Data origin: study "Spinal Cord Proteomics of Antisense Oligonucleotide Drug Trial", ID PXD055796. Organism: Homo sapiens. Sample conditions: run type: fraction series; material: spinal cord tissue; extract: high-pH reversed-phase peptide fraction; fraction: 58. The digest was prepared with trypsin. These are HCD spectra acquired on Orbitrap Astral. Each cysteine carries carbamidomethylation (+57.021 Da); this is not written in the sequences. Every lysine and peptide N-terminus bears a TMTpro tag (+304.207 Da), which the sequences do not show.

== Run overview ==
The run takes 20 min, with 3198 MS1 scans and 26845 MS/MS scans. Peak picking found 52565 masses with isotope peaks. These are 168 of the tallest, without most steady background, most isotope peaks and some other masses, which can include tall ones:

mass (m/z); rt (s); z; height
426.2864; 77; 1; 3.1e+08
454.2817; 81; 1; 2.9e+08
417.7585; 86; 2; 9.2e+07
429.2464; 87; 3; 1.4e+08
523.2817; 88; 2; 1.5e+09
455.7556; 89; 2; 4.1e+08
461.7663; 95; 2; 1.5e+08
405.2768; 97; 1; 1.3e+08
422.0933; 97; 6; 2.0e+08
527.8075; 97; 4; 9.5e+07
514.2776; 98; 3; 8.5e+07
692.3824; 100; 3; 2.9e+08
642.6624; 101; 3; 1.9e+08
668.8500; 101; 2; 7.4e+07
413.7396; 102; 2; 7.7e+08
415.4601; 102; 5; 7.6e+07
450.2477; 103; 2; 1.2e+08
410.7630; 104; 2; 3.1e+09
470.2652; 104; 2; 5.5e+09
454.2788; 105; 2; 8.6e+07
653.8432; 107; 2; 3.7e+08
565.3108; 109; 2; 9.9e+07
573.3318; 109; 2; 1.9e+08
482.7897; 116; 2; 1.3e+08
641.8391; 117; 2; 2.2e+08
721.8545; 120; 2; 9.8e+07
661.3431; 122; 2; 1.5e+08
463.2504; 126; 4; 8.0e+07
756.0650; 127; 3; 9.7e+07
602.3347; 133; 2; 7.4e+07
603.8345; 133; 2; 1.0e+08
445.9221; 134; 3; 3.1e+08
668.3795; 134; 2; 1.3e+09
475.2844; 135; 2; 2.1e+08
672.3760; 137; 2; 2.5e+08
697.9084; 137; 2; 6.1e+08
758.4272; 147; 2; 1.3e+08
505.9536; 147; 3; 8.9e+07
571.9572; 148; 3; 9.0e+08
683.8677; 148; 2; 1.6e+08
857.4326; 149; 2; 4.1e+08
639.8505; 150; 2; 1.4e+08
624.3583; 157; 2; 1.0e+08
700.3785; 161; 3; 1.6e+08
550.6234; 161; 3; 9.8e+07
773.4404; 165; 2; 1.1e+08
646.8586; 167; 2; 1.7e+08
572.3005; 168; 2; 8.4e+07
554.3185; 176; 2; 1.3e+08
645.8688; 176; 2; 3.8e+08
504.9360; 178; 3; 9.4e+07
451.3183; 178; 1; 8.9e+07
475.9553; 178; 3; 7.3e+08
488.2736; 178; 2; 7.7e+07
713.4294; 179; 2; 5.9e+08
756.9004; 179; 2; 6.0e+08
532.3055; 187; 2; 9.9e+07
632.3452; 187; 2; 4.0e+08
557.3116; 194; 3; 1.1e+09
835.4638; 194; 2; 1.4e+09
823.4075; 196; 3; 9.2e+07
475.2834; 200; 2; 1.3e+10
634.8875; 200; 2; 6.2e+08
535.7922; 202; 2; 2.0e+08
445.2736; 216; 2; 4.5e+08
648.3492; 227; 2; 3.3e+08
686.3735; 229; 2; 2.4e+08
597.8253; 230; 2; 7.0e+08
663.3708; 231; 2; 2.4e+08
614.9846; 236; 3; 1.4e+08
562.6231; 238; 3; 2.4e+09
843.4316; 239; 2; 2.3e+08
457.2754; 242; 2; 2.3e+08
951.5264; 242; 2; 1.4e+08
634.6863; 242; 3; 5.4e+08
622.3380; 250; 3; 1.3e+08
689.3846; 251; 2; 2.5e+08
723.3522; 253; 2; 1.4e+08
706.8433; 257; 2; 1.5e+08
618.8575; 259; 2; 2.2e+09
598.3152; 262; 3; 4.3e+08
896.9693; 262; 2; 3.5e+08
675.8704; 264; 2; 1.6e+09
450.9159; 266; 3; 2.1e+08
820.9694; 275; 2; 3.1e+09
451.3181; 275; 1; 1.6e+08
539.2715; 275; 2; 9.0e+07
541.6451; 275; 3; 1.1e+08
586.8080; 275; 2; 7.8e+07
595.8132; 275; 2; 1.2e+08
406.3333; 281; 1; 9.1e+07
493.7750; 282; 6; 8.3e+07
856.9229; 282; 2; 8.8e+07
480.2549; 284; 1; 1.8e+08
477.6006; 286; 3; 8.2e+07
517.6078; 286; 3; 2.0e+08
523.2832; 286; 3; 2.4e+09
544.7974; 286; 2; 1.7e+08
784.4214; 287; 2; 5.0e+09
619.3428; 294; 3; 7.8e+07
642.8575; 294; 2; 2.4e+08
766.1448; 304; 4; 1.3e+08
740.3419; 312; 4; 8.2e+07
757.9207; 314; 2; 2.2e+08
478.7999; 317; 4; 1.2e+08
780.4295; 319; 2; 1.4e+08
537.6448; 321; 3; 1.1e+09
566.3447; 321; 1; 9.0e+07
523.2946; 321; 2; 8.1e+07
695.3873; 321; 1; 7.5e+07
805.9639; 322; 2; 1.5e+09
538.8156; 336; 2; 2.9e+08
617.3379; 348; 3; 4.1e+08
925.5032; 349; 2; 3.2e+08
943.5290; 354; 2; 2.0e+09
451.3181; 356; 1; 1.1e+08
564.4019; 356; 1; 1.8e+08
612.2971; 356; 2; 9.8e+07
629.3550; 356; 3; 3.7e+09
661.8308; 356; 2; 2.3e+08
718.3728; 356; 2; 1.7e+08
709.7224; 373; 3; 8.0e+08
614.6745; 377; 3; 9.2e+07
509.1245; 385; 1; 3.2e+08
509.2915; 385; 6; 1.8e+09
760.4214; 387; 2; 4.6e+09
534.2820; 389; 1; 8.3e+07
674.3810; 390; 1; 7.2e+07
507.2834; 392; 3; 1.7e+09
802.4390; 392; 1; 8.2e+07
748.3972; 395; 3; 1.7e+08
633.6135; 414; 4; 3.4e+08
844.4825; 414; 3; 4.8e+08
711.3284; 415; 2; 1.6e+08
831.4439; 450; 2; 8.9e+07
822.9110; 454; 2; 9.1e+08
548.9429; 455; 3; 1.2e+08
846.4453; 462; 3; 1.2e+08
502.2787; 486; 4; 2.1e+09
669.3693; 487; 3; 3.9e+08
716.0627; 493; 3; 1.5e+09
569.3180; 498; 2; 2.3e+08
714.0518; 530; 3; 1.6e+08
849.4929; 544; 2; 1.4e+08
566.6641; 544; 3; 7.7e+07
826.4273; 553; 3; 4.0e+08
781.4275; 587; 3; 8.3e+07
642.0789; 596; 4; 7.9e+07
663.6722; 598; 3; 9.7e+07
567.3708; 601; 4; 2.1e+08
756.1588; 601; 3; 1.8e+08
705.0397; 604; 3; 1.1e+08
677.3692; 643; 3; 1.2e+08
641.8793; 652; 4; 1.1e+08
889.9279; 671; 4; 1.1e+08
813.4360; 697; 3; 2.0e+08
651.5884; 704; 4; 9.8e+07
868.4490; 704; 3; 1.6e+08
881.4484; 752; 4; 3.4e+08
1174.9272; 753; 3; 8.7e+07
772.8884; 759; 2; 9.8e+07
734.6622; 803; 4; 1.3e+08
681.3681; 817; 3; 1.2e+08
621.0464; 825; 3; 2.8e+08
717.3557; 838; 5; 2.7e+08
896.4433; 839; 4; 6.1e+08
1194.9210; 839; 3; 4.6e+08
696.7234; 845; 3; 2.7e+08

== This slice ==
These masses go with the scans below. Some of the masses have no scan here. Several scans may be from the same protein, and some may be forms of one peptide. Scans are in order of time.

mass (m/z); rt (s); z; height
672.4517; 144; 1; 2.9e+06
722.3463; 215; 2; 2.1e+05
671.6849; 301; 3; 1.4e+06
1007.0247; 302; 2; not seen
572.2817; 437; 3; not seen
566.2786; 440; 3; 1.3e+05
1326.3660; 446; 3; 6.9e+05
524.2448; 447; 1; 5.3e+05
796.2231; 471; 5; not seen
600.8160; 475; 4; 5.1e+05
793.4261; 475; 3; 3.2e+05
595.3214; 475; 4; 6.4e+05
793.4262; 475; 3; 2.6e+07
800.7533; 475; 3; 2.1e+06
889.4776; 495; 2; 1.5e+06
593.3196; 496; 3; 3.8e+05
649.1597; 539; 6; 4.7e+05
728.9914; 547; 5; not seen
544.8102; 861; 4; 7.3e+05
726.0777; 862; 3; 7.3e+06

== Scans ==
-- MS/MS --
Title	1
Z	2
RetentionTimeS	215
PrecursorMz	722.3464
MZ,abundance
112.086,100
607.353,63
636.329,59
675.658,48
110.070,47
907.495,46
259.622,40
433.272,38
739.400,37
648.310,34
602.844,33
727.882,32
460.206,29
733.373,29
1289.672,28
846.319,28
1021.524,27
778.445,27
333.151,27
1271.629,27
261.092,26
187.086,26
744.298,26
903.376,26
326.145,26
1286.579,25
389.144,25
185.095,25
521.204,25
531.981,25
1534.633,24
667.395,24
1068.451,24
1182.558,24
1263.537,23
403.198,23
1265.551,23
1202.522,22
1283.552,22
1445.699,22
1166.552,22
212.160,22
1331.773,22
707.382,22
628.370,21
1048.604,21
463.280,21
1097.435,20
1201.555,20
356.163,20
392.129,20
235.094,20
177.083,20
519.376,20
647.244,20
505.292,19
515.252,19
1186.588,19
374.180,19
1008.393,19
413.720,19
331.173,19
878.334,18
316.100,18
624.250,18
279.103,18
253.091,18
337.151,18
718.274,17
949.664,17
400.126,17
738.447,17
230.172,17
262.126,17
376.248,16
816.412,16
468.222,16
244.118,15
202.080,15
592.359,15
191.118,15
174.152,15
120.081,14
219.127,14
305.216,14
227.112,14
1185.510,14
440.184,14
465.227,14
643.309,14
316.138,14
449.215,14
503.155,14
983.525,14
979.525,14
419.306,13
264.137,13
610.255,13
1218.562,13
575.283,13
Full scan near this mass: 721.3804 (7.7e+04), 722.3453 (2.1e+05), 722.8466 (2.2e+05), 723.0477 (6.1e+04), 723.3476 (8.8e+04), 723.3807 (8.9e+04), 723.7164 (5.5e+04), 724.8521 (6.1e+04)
Candidates, best first: no confident match

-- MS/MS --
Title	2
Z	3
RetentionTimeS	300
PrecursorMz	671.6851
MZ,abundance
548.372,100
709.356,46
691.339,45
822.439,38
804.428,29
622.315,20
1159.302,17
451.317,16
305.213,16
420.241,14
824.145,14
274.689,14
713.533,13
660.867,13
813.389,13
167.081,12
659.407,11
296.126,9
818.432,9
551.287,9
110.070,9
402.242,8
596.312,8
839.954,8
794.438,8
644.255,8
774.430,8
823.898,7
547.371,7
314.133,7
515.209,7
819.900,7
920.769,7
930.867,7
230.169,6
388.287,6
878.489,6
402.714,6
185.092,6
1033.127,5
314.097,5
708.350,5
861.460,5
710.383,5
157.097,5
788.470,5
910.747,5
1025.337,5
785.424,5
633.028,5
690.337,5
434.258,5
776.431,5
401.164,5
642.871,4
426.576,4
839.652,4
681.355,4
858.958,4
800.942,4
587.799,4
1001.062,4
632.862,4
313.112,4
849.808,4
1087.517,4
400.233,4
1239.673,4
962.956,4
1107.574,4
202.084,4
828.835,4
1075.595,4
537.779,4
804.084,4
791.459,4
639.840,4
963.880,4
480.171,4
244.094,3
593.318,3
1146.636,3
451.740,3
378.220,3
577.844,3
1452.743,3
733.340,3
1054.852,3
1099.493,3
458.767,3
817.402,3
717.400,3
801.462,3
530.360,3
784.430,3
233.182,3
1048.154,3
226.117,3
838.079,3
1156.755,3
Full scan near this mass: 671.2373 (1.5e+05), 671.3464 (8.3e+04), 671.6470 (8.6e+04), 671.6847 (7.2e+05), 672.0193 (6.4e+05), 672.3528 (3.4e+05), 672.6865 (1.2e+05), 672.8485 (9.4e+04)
Candidates, best first: {"DMASLPSESNEPK": "99%"}
Protein: SEC23-interacting protein (SEC23IP, Q9Y6Y8)
Ions assigned:
157.10	PS-CO internal
167.08	PS-H2O internal
185.09	PS internal
202.08	SN internal
244.09	NE internal
274.69	y2^2
296.13	PSE-H2O internal
305.21	cleaved tag
314.13	PSE internal
401.16	PSES internal
420.24	b1
451.32	y1
515.21	PSESN internal
530.36	y2-H2O
548.37	y2
551.29	b2
587.80	y8-NH3^2
596.31	y8^2
622.32	b3
644.26	PSESNE internal
659.41	y3-H2O
681.36	a4
691.34	b4-H2O
709.36	b4
774.43	y4-NH3
791.46	y4
794.44	a5
804.43	b5-H2O
822.44	b5
861.46	y5-NH3
878.49	y5

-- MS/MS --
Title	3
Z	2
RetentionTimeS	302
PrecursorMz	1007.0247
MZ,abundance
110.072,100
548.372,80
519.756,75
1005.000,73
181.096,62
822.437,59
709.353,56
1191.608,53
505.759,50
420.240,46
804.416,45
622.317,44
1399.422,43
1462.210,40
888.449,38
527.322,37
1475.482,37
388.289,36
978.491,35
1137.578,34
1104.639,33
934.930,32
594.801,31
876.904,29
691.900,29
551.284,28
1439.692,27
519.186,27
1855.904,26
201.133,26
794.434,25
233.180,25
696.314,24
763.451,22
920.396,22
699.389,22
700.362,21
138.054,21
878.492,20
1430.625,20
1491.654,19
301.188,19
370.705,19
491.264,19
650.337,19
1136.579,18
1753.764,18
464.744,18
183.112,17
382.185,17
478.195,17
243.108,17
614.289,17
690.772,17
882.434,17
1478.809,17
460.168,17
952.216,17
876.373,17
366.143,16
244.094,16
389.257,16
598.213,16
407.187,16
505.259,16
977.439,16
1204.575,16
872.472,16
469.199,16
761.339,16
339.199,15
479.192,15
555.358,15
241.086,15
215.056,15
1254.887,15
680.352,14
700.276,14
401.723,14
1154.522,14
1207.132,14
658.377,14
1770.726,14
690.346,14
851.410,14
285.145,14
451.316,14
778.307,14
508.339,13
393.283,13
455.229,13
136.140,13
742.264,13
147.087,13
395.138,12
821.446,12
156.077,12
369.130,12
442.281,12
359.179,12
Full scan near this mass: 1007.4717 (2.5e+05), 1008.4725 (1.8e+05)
The same neutral mass as scan 2, in a different charge state and at about the same time. The peaks in common include scan 2's b1, b2, b3, b4, b5, y1, y2 and y5.
Candidates, best first: {"DMASLPSESNEPK": "99%"}
Protein: SEC23-interacting protein (SEC23IP, Q9Y6Y8)
Ions assigned:
420.24	b1
451.32	y1
548.37	y2
551.28	b2
622.32	b3
709.35	b4
794.43	a5
804.42	b5-H2O
822.44	b5
878.49	y5
1191.61	y8
1204.58	b9-H2O

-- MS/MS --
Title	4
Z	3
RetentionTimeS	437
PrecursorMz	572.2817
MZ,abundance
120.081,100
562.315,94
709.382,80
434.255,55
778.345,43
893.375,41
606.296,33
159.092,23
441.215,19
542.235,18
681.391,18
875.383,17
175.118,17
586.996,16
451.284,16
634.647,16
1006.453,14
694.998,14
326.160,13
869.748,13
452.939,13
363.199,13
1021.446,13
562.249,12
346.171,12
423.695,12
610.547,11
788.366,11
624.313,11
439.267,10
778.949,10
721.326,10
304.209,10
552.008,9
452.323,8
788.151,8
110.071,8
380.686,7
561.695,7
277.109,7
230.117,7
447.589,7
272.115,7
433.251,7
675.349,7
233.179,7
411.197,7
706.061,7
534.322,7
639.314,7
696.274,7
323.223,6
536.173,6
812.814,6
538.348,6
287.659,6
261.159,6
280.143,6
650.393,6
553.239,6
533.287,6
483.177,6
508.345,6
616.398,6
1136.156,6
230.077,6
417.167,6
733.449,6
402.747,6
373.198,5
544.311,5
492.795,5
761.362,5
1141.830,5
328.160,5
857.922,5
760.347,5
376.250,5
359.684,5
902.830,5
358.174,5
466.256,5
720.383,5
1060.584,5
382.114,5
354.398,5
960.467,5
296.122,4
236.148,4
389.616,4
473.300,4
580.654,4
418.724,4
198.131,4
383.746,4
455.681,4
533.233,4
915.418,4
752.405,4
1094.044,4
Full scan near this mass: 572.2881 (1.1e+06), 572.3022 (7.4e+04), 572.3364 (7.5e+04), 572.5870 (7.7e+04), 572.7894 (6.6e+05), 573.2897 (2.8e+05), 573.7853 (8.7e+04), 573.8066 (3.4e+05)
Candidates, best first: {"EQFLDGDGWTSR": "99%"}
Protein: Calreticulin (CALR, P27797)
Ions assigned:
120.08	imm. F
159.09	imm. W
175.12	y1
230.08	GDG internal
261.16	FL internal
346.17	y3-NH3
363.20	y3
434.26	b1
534.32	a2
544.31	b2-H2O
562.32	b2
606.30	y5
681.39	a3
709.38	b3
721.33	y6
778.35	y7
857.92	prec^2
893.38	y8
1006.45	y9

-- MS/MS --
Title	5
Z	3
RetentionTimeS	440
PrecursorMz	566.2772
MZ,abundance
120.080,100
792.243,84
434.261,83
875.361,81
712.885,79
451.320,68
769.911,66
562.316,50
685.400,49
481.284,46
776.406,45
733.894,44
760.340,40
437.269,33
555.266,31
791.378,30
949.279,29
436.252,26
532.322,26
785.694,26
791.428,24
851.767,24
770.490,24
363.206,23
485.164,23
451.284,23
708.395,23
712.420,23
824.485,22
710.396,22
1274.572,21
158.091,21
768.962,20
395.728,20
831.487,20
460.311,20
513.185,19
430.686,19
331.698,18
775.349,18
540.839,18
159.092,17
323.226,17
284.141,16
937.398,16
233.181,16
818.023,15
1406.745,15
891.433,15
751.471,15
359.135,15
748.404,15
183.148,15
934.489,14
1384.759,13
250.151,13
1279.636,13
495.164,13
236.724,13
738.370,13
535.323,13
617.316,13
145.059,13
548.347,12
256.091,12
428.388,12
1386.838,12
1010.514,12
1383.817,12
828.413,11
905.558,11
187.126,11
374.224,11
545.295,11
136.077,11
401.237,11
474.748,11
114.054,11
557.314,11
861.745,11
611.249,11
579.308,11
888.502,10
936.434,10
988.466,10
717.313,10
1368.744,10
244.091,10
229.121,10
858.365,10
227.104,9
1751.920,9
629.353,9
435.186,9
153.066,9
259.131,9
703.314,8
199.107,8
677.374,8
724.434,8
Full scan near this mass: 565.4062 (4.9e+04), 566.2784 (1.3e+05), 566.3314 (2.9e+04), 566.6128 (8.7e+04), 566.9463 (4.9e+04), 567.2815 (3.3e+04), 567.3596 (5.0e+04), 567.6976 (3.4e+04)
Against scan 4, this peptide measures about 18.01 Da lighter. The peaks in common include that scan's b1 and b2. Shifted by that mass: that scan's y6 to 703.31, y7 to 760.34, y8 to 875.36.
Candidates, best first: {"EQFLDGD[Dehydrated]GWTSR": "50%", "EQFLDGDGWT[Dehydrated]SR": "20%", "EQFLDGDGWTS[Dehydrated]R": "15%"}
The peaks do not settle the modification site.
Protein: Calreticulin (CALR, P27797)
Ions assigned for the first candidate:
120.08	imm. F
158.09	y1-NH3
159.09	imm. W
434.26	b1
545.30	b2-NH3
562.32	b2
703.31	y6
760.34	y7
875.36	y8
988.47	y9

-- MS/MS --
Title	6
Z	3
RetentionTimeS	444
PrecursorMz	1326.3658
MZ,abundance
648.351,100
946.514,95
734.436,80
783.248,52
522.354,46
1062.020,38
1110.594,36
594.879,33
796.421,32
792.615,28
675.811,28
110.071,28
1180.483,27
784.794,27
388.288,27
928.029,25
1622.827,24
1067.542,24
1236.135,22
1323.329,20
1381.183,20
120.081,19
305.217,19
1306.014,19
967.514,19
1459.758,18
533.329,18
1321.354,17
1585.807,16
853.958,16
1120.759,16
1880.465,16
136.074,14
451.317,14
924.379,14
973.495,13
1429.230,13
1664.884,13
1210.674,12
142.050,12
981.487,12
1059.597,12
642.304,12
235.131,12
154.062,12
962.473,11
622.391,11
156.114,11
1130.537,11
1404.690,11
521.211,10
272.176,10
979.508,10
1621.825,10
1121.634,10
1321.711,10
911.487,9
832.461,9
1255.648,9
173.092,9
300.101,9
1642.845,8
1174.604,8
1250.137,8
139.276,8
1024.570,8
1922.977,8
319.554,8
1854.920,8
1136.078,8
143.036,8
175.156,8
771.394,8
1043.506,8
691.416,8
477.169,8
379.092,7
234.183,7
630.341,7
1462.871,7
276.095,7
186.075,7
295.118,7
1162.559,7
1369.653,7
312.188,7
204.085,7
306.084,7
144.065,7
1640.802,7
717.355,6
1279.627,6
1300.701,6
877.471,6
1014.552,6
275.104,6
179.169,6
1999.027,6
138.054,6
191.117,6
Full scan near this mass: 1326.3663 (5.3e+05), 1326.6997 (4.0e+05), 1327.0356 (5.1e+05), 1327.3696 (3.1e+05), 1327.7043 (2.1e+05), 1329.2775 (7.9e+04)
Candidates, best first: {"IDDPTDSKPEDWDKPEHIPDPDAK": "90%"}
Protein: Calreticulin (CALR, P27797)
Ions assigned:
110.07	imm. H
451.32	y1
522.35	y2
533.33	b2
630.34	b3-H2O
648.35	b3
734.44	y4
853.96	b10^2
928.03	y11^2
946.51	y6
1059.60	y7
1062.02	b13^2
1136.08	y14^2
1459.76	b17^2

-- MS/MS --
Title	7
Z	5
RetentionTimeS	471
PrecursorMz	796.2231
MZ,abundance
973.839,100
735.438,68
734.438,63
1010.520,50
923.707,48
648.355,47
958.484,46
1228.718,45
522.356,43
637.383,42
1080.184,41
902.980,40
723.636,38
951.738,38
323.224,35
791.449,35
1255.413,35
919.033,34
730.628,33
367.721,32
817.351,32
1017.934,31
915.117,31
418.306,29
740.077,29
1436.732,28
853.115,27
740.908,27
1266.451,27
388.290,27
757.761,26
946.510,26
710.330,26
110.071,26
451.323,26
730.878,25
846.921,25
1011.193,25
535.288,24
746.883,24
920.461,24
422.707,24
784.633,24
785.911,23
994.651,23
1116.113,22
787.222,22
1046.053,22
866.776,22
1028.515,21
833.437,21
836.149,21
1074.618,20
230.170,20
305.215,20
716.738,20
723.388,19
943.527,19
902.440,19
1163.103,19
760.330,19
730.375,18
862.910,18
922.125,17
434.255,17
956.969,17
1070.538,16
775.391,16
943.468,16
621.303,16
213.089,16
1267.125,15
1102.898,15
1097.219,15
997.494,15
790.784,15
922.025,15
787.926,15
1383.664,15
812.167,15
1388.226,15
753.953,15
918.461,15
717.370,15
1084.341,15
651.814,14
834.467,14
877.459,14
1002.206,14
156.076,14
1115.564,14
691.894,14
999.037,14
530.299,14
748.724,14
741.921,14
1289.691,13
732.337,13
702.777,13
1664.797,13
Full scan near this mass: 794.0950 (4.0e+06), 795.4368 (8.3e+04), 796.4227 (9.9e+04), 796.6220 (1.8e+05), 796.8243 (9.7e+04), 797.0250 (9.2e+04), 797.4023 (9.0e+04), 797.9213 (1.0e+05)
Same neutral mass as scan 6, in a different charge state and at about the same time. Recurring here: that scan's b3, y1, y2, y4 and y6.
Candidates, best first: {"IDDPTDSKPEDWDKPEHIPDPDAK": "90%"}
Protein: Calreticulin (CALR, P27797)
Ions assigned:
110.07	imm. H
305.22	cleaved tag
367.72	y4^2
418.31	b1
451.32	y1
522.36	y2
530.30	y7^2
637.38	y3
648.36	b3
734.44	y4
740.91	b8^2
919.03	y11-H2O^2
943.47	b6-H2O
946.51	y6
1011.19	b18^3

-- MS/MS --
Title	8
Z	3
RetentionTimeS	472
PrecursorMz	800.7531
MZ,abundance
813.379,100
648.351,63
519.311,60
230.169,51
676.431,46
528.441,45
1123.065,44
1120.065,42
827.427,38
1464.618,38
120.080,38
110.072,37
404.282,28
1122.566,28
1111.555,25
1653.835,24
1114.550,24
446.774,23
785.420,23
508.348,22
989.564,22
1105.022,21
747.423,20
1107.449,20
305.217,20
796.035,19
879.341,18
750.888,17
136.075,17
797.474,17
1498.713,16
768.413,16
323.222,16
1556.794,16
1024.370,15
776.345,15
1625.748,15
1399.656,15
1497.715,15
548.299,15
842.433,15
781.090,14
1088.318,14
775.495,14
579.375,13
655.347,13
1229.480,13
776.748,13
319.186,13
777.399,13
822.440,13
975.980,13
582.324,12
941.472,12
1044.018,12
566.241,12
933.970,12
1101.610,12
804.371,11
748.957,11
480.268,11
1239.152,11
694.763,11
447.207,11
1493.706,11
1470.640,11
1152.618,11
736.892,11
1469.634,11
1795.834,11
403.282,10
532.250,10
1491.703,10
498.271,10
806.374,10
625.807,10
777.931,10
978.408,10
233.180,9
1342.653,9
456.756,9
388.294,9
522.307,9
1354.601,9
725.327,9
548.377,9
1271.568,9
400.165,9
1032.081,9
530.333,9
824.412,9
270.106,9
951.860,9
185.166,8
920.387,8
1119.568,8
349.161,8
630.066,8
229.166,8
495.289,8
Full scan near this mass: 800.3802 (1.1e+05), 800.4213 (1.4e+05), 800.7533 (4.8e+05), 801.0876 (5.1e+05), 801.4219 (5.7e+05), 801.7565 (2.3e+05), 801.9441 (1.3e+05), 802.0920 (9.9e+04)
Candidates, best first: {"VDEVPGLSGQSDDVPAGK and a sodium ion in place of a proton (+21.982 Da), position not fixed by the fragments": "90%"}
Protein: Breast carcinoma-amplified sequence 1 (BCAS1, O75363)
Ions assigned:
305.22	cleaved tag
404.28	b1
456.76	y6^2
508.35	y2
519.31	b2
579.38	y3
648.35	b3
676.43	y4
747.42	b4
775.50	y5
827.43	y14^2
941.47	y16^2
1101.61	b8
1114.55	y8
1556.79	y13
1625.75	b13
1653.84	y14

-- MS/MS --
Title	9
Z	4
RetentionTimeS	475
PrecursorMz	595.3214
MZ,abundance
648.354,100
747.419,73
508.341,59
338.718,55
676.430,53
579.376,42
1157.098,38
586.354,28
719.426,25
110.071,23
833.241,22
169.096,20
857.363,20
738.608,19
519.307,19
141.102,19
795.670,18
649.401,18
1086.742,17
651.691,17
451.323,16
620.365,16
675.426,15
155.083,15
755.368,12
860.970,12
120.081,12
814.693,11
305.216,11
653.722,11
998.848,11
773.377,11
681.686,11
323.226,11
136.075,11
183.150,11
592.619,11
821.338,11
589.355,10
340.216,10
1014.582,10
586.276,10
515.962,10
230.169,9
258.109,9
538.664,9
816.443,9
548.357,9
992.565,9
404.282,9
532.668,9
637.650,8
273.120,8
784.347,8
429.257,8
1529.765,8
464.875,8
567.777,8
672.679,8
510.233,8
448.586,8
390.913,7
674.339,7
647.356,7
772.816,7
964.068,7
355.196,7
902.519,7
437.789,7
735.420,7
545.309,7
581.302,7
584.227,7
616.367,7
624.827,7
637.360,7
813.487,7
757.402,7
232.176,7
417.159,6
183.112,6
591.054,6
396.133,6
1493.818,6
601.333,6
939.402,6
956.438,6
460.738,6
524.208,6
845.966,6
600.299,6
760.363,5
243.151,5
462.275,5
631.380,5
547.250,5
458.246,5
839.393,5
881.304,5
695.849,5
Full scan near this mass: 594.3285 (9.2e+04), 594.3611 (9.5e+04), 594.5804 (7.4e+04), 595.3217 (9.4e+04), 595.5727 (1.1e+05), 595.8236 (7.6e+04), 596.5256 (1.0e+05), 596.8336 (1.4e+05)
Against scan 8, the neutral mass is about 21.98 Da lighter. Shared peaks include scan 8's b1, b2, b3, b4, y2, y3 and y4.
Candidates, best first: {"VDEVPGLSGQSDDVPAGK": "99%"}
Protein: Breast carcinoma-amplified sequence 1 (BCAS1, O75363)
Ions assigned:
273.12	SGQ internal
305.22	cleaved tag
338.72	y4^2
355.20	PGLS internal
404.28	b1
417.16	SDDV internal
451.32	y1
508.34	y2
519.31	b2
579.38	y3
620.37	a3
648.35	b3
674.34	y11-NH3^2
676.43	y4
719.43	a4
747.42	b4
1014.58	b7

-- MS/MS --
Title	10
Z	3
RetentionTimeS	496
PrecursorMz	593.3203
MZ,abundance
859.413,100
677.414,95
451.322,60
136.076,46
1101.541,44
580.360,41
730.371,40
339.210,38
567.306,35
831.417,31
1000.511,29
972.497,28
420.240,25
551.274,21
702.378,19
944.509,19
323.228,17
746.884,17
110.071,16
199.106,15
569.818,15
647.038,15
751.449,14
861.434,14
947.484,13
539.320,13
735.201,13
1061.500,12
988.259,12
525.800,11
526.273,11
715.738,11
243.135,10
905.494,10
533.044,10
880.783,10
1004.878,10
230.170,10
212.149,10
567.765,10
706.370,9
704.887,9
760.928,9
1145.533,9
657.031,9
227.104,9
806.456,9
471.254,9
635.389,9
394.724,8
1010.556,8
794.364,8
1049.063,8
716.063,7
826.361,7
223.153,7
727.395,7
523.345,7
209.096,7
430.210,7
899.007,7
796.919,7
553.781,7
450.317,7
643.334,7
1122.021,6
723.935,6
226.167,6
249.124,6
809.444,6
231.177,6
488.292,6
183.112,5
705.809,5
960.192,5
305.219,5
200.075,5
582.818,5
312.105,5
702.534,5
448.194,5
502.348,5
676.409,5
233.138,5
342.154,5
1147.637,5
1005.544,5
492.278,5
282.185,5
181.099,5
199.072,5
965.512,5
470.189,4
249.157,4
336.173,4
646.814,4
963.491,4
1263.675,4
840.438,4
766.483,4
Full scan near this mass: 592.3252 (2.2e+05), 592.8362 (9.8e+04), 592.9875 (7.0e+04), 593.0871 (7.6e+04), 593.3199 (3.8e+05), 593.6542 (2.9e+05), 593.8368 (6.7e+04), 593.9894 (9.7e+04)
Candidates, best first: {"DFYELEPEK": "99%"}
Protein: Glycogen phosphorylase, brain form (PYGB, P11216)
Ions assigned:
136.08	imm. Y
243.14	EL internal
339.21	y3^2
394.72	y4-H2O^2
420.24	b1
451.32	y1
567.31	b2
580.36	y2
677.41	y3
702.38	a3
730.37	b3
806.46	y4
831.42	a4
859.41	b4
972.50	b5
1101.54	b6

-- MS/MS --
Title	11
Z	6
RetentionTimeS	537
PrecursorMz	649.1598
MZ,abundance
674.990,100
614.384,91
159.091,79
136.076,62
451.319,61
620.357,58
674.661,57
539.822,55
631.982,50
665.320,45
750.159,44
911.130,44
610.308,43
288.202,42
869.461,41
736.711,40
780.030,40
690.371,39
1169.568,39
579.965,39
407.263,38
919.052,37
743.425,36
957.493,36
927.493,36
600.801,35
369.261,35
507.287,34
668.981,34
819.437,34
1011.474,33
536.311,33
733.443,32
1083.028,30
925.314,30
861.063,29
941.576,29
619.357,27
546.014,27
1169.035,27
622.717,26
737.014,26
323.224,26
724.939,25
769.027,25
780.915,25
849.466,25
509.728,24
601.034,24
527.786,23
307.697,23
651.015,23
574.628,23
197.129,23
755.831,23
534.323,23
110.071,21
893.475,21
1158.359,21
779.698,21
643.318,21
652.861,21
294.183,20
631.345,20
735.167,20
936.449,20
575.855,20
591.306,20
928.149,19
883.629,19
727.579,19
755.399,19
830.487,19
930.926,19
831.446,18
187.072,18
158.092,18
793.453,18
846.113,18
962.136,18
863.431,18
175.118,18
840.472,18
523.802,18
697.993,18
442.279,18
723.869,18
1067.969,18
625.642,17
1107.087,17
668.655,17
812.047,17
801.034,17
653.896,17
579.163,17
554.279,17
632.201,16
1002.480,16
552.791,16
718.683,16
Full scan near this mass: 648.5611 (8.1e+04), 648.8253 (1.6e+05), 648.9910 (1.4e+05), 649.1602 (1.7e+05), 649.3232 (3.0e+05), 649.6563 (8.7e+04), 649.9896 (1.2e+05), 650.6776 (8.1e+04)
Candidates, best first: {"KPEDWDEEM[Oxidation]DGEWEPPVIQNPEYK with an M+1 precursor": "30%", "KPEDWDEEMDGEWEP[Oxidation]PVIQNPEYK with an M+1 precursor": "5%", "KPEDWDEEMDGEWEPP[Oxidation]VIQNPEYK with an M+1 precursor": "5%"}
The peaks do not settle the modification site.
Protein: Calreticulin (CALR, P27797), if the peptide is right
Ions assigned for the first candidate:
136.08	imm. Y
159.09	imm. W
307.70	y2^2
369.26	b1^2
451.32	y1
539.82	b4^2
614.38	y2
690.37	b6^2
743.43	y3
840.47	y4
893.48	y12-H2O^2

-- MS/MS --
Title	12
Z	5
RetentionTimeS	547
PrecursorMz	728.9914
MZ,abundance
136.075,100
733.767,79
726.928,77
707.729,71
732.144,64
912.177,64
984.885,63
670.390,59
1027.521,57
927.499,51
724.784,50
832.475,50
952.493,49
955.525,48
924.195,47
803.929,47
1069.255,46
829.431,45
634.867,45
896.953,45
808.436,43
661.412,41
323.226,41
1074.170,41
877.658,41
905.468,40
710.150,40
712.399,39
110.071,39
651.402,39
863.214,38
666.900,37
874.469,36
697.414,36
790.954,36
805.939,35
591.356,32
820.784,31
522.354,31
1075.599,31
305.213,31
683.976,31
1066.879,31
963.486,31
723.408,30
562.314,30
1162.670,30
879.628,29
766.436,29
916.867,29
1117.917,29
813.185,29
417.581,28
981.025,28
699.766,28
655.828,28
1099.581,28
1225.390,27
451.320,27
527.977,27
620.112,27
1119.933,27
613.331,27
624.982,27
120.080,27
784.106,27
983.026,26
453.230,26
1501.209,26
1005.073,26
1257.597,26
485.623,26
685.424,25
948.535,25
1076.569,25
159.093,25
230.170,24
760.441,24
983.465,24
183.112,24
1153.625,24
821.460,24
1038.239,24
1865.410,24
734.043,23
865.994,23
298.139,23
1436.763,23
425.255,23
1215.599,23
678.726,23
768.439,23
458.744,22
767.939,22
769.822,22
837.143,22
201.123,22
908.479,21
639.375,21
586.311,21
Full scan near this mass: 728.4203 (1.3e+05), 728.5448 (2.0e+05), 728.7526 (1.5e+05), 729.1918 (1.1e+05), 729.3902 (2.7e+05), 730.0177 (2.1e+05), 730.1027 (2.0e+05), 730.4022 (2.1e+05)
Candidates, best first: {"SKEVESALQTVDLNEGDAAPEPTEAK": "90%"}
Protein: Breast carcinoma-amplified sequence 1 (BCAS1, O75363)
Ions assigned:
305.21	cleaved tag
425.26	y5^2
451.32	y1
522.35	y2
591.36	b5^2
634.87	b6^2
651.40	y3
670.39	b7^2
726.93	b8^2
790.95	b9^2
832.48	y5-NH3
948.54	b12^2
1005.07	b13^2
1075.60	y7
1436.76	b22-NH3^2

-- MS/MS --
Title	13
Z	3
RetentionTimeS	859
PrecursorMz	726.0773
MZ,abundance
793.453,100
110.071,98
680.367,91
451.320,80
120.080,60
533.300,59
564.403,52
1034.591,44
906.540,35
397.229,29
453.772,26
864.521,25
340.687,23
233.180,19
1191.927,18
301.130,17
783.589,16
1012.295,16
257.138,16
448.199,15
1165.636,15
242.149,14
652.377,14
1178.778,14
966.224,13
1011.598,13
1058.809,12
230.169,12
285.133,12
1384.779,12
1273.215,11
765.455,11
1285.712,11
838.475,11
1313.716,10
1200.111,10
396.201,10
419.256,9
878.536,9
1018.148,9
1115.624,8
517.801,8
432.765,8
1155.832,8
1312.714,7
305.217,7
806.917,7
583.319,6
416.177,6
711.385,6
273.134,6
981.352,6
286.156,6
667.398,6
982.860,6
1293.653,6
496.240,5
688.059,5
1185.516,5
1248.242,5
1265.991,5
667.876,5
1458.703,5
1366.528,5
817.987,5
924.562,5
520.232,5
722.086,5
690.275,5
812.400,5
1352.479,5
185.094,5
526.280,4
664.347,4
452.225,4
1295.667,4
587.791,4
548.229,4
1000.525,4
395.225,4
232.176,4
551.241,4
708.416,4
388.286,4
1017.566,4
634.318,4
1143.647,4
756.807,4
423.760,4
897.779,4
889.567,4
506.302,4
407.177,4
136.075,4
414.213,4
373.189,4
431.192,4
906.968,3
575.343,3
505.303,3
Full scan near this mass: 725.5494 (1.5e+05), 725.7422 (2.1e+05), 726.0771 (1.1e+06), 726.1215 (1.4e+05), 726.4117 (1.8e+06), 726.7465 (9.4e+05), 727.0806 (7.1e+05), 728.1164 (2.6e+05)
Candidates, best first: {"NNFLIQMFHYIK": "99%"}
Protein: Aspartoacylase (ASPA, P45381)
Ions assigned:
110.07	imm. H
120.08	imm. F
136.08	imm. Y
242.15	IQ internal
257.14	FH-CO internal
273.13	HY-CO internal
285.13	FH internal
301.13	HY internal
305.22	cleaved tag
373.19	IQM internal
407.18	QMF internal
414.21	HYI internal
416.18	MFH internal
419.26	b1
432.77	y4^2
448.20	FHY internal
451.32	y1
505.30	a2
506.30	y5^2
533.30	b2
564.40	y2
652.38	a3
680.37	b3
765.46	a4
793.45	b4
806.92	b10^2
864.52	y4
878.54	a5
906.54	b5
1011.60	y5
1017.57	b6-NH3
1034.59	b6
1165.64	b7
1295.67	b8-NH3
1312.71	b8
1313.72	b8 M+1

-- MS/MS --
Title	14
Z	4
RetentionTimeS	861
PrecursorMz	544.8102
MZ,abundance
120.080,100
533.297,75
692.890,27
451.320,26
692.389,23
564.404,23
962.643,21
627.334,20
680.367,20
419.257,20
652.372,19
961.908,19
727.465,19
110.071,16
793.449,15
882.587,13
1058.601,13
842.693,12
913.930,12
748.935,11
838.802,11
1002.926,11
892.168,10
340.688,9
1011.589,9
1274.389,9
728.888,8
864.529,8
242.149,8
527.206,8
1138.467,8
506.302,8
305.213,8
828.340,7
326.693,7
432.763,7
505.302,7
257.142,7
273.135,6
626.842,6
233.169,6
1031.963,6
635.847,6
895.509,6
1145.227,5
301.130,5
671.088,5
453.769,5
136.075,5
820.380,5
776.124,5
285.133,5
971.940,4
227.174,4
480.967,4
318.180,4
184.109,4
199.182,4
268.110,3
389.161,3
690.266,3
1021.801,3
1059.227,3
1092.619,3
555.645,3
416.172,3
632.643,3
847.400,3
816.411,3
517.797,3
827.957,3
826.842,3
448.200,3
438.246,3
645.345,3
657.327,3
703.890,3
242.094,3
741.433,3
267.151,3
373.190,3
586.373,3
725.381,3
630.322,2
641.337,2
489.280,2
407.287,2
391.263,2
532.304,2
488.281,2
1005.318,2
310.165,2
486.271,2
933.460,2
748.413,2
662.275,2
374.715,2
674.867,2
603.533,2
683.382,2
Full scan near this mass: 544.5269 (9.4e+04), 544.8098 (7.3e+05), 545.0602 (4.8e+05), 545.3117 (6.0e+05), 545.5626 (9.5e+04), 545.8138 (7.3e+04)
Same neutral mass as scan 13, at another charge and at about the same time. Recurring here: scan 13's b3, b4, y1, y2, y4, y4^2, y5 and y5^2.
Candidates, best first: {"NNFLIQMFHYIK": "99%"}
Protein: Aspartoacylase (ASPA, P45381)
Ions assigned:
110.07	imm. H
120.08	imm. F
136.08	imm. Y
199.18	LI-CO internal
227.17	LI internal
242.15	IQ internal
273.14	HY-CO internal
285.13	FH internal
301.13	HY internal
305.21	cleaved tag
373.19	IQM internal
391.26	a1
416.17	MFH internal
419.26	b1
432.76	y4^2
448.20	FHY internal
451.32	y1
486.27	LIQM internal
505.30	a2
506.30	y5^2
533.30	b2
564.40	y2
627.33	y7-NH3^2
635.85	y7^2
652.37	a3
680.37	b3
692.39	y8^2
692.89	y8^2 M+1
725.38	b9^2
727.47	y3
748.94	y9^2
793.45	b4
864.53	y4
1011.59	y5

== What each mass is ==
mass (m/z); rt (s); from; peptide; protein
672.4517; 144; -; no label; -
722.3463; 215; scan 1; no label; -
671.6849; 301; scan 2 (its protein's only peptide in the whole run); DMASLPSESNEPK; SEC23IP (rests on one peptide)
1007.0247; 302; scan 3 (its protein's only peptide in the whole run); DMASLPSESNEPK; SEC23IP (rests on one peptide)
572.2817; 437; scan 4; EQFLDGDGWTSR; CALR
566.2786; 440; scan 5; EQFLDGD[Dehydrated]GWTSR (site uncertain); CALR
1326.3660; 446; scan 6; IDDPTDSKPEDWDKPEHIPDPDAK; CALR
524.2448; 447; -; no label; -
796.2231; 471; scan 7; IDDPTDSKPEDWDKPEHIPDPDAK; CALR
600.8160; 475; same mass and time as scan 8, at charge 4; VDEVPGLSGQSDDVPAGK with a sodium ion in place of a proton (+21.982 Da) (unlocalised); BCAS1
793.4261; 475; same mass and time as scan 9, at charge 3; VDEVPGLSGQSDDVPAGK; BCAS1
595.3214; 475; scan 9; VDEVPGLSGQSDDVPAGK; BCAS1
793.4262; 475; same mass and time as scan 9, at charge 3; VDEVPGLSGQSDDVPAGK; BCAS1
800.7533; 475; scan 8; VDEVPGLSGQSDDVPAGK + a sodium ion in place of a proton (+21.982 Da) (site open); BCAS1
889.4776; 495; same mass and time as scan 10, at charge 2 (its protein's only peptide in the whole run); DFYELEPEK; PYGB (rests on one peptide)
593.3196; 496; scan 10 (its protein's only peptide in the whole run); DFYELEPEK; PYGB (rests on one peptide)
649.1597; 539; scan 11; KPEDWDEEM[Oxidation]DGEWEPPVIQNPEYK with an M+1 precursor (only a guess); CALR, if the peptide is right
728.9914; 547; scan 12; SKEVESALQTVDLNEGDAAPEPTEAK; BCAS1
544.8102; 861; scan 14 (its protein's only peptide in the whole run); NNFLIQMFHYIK; ASPA (rests on one peptide)
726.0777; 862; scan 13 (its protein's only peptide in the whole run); NNFLIQMFHYIK; ASPA (rests on one peptide)

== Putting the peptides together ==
- Scans 4, 5, 6 and 7: 2 peptides of Calreticulin (CALR, P27797). These scans cover residues 25-36 and 225-248 of its 417 residues. Scan 11 may belong here too.
- Scans 8, 9 and 12: 2 peptides of Breast carcinoma-amplified sequence 1 (BCAS1, O75363). These scans cover residues 224-241 and 406-431 of its 584 residues.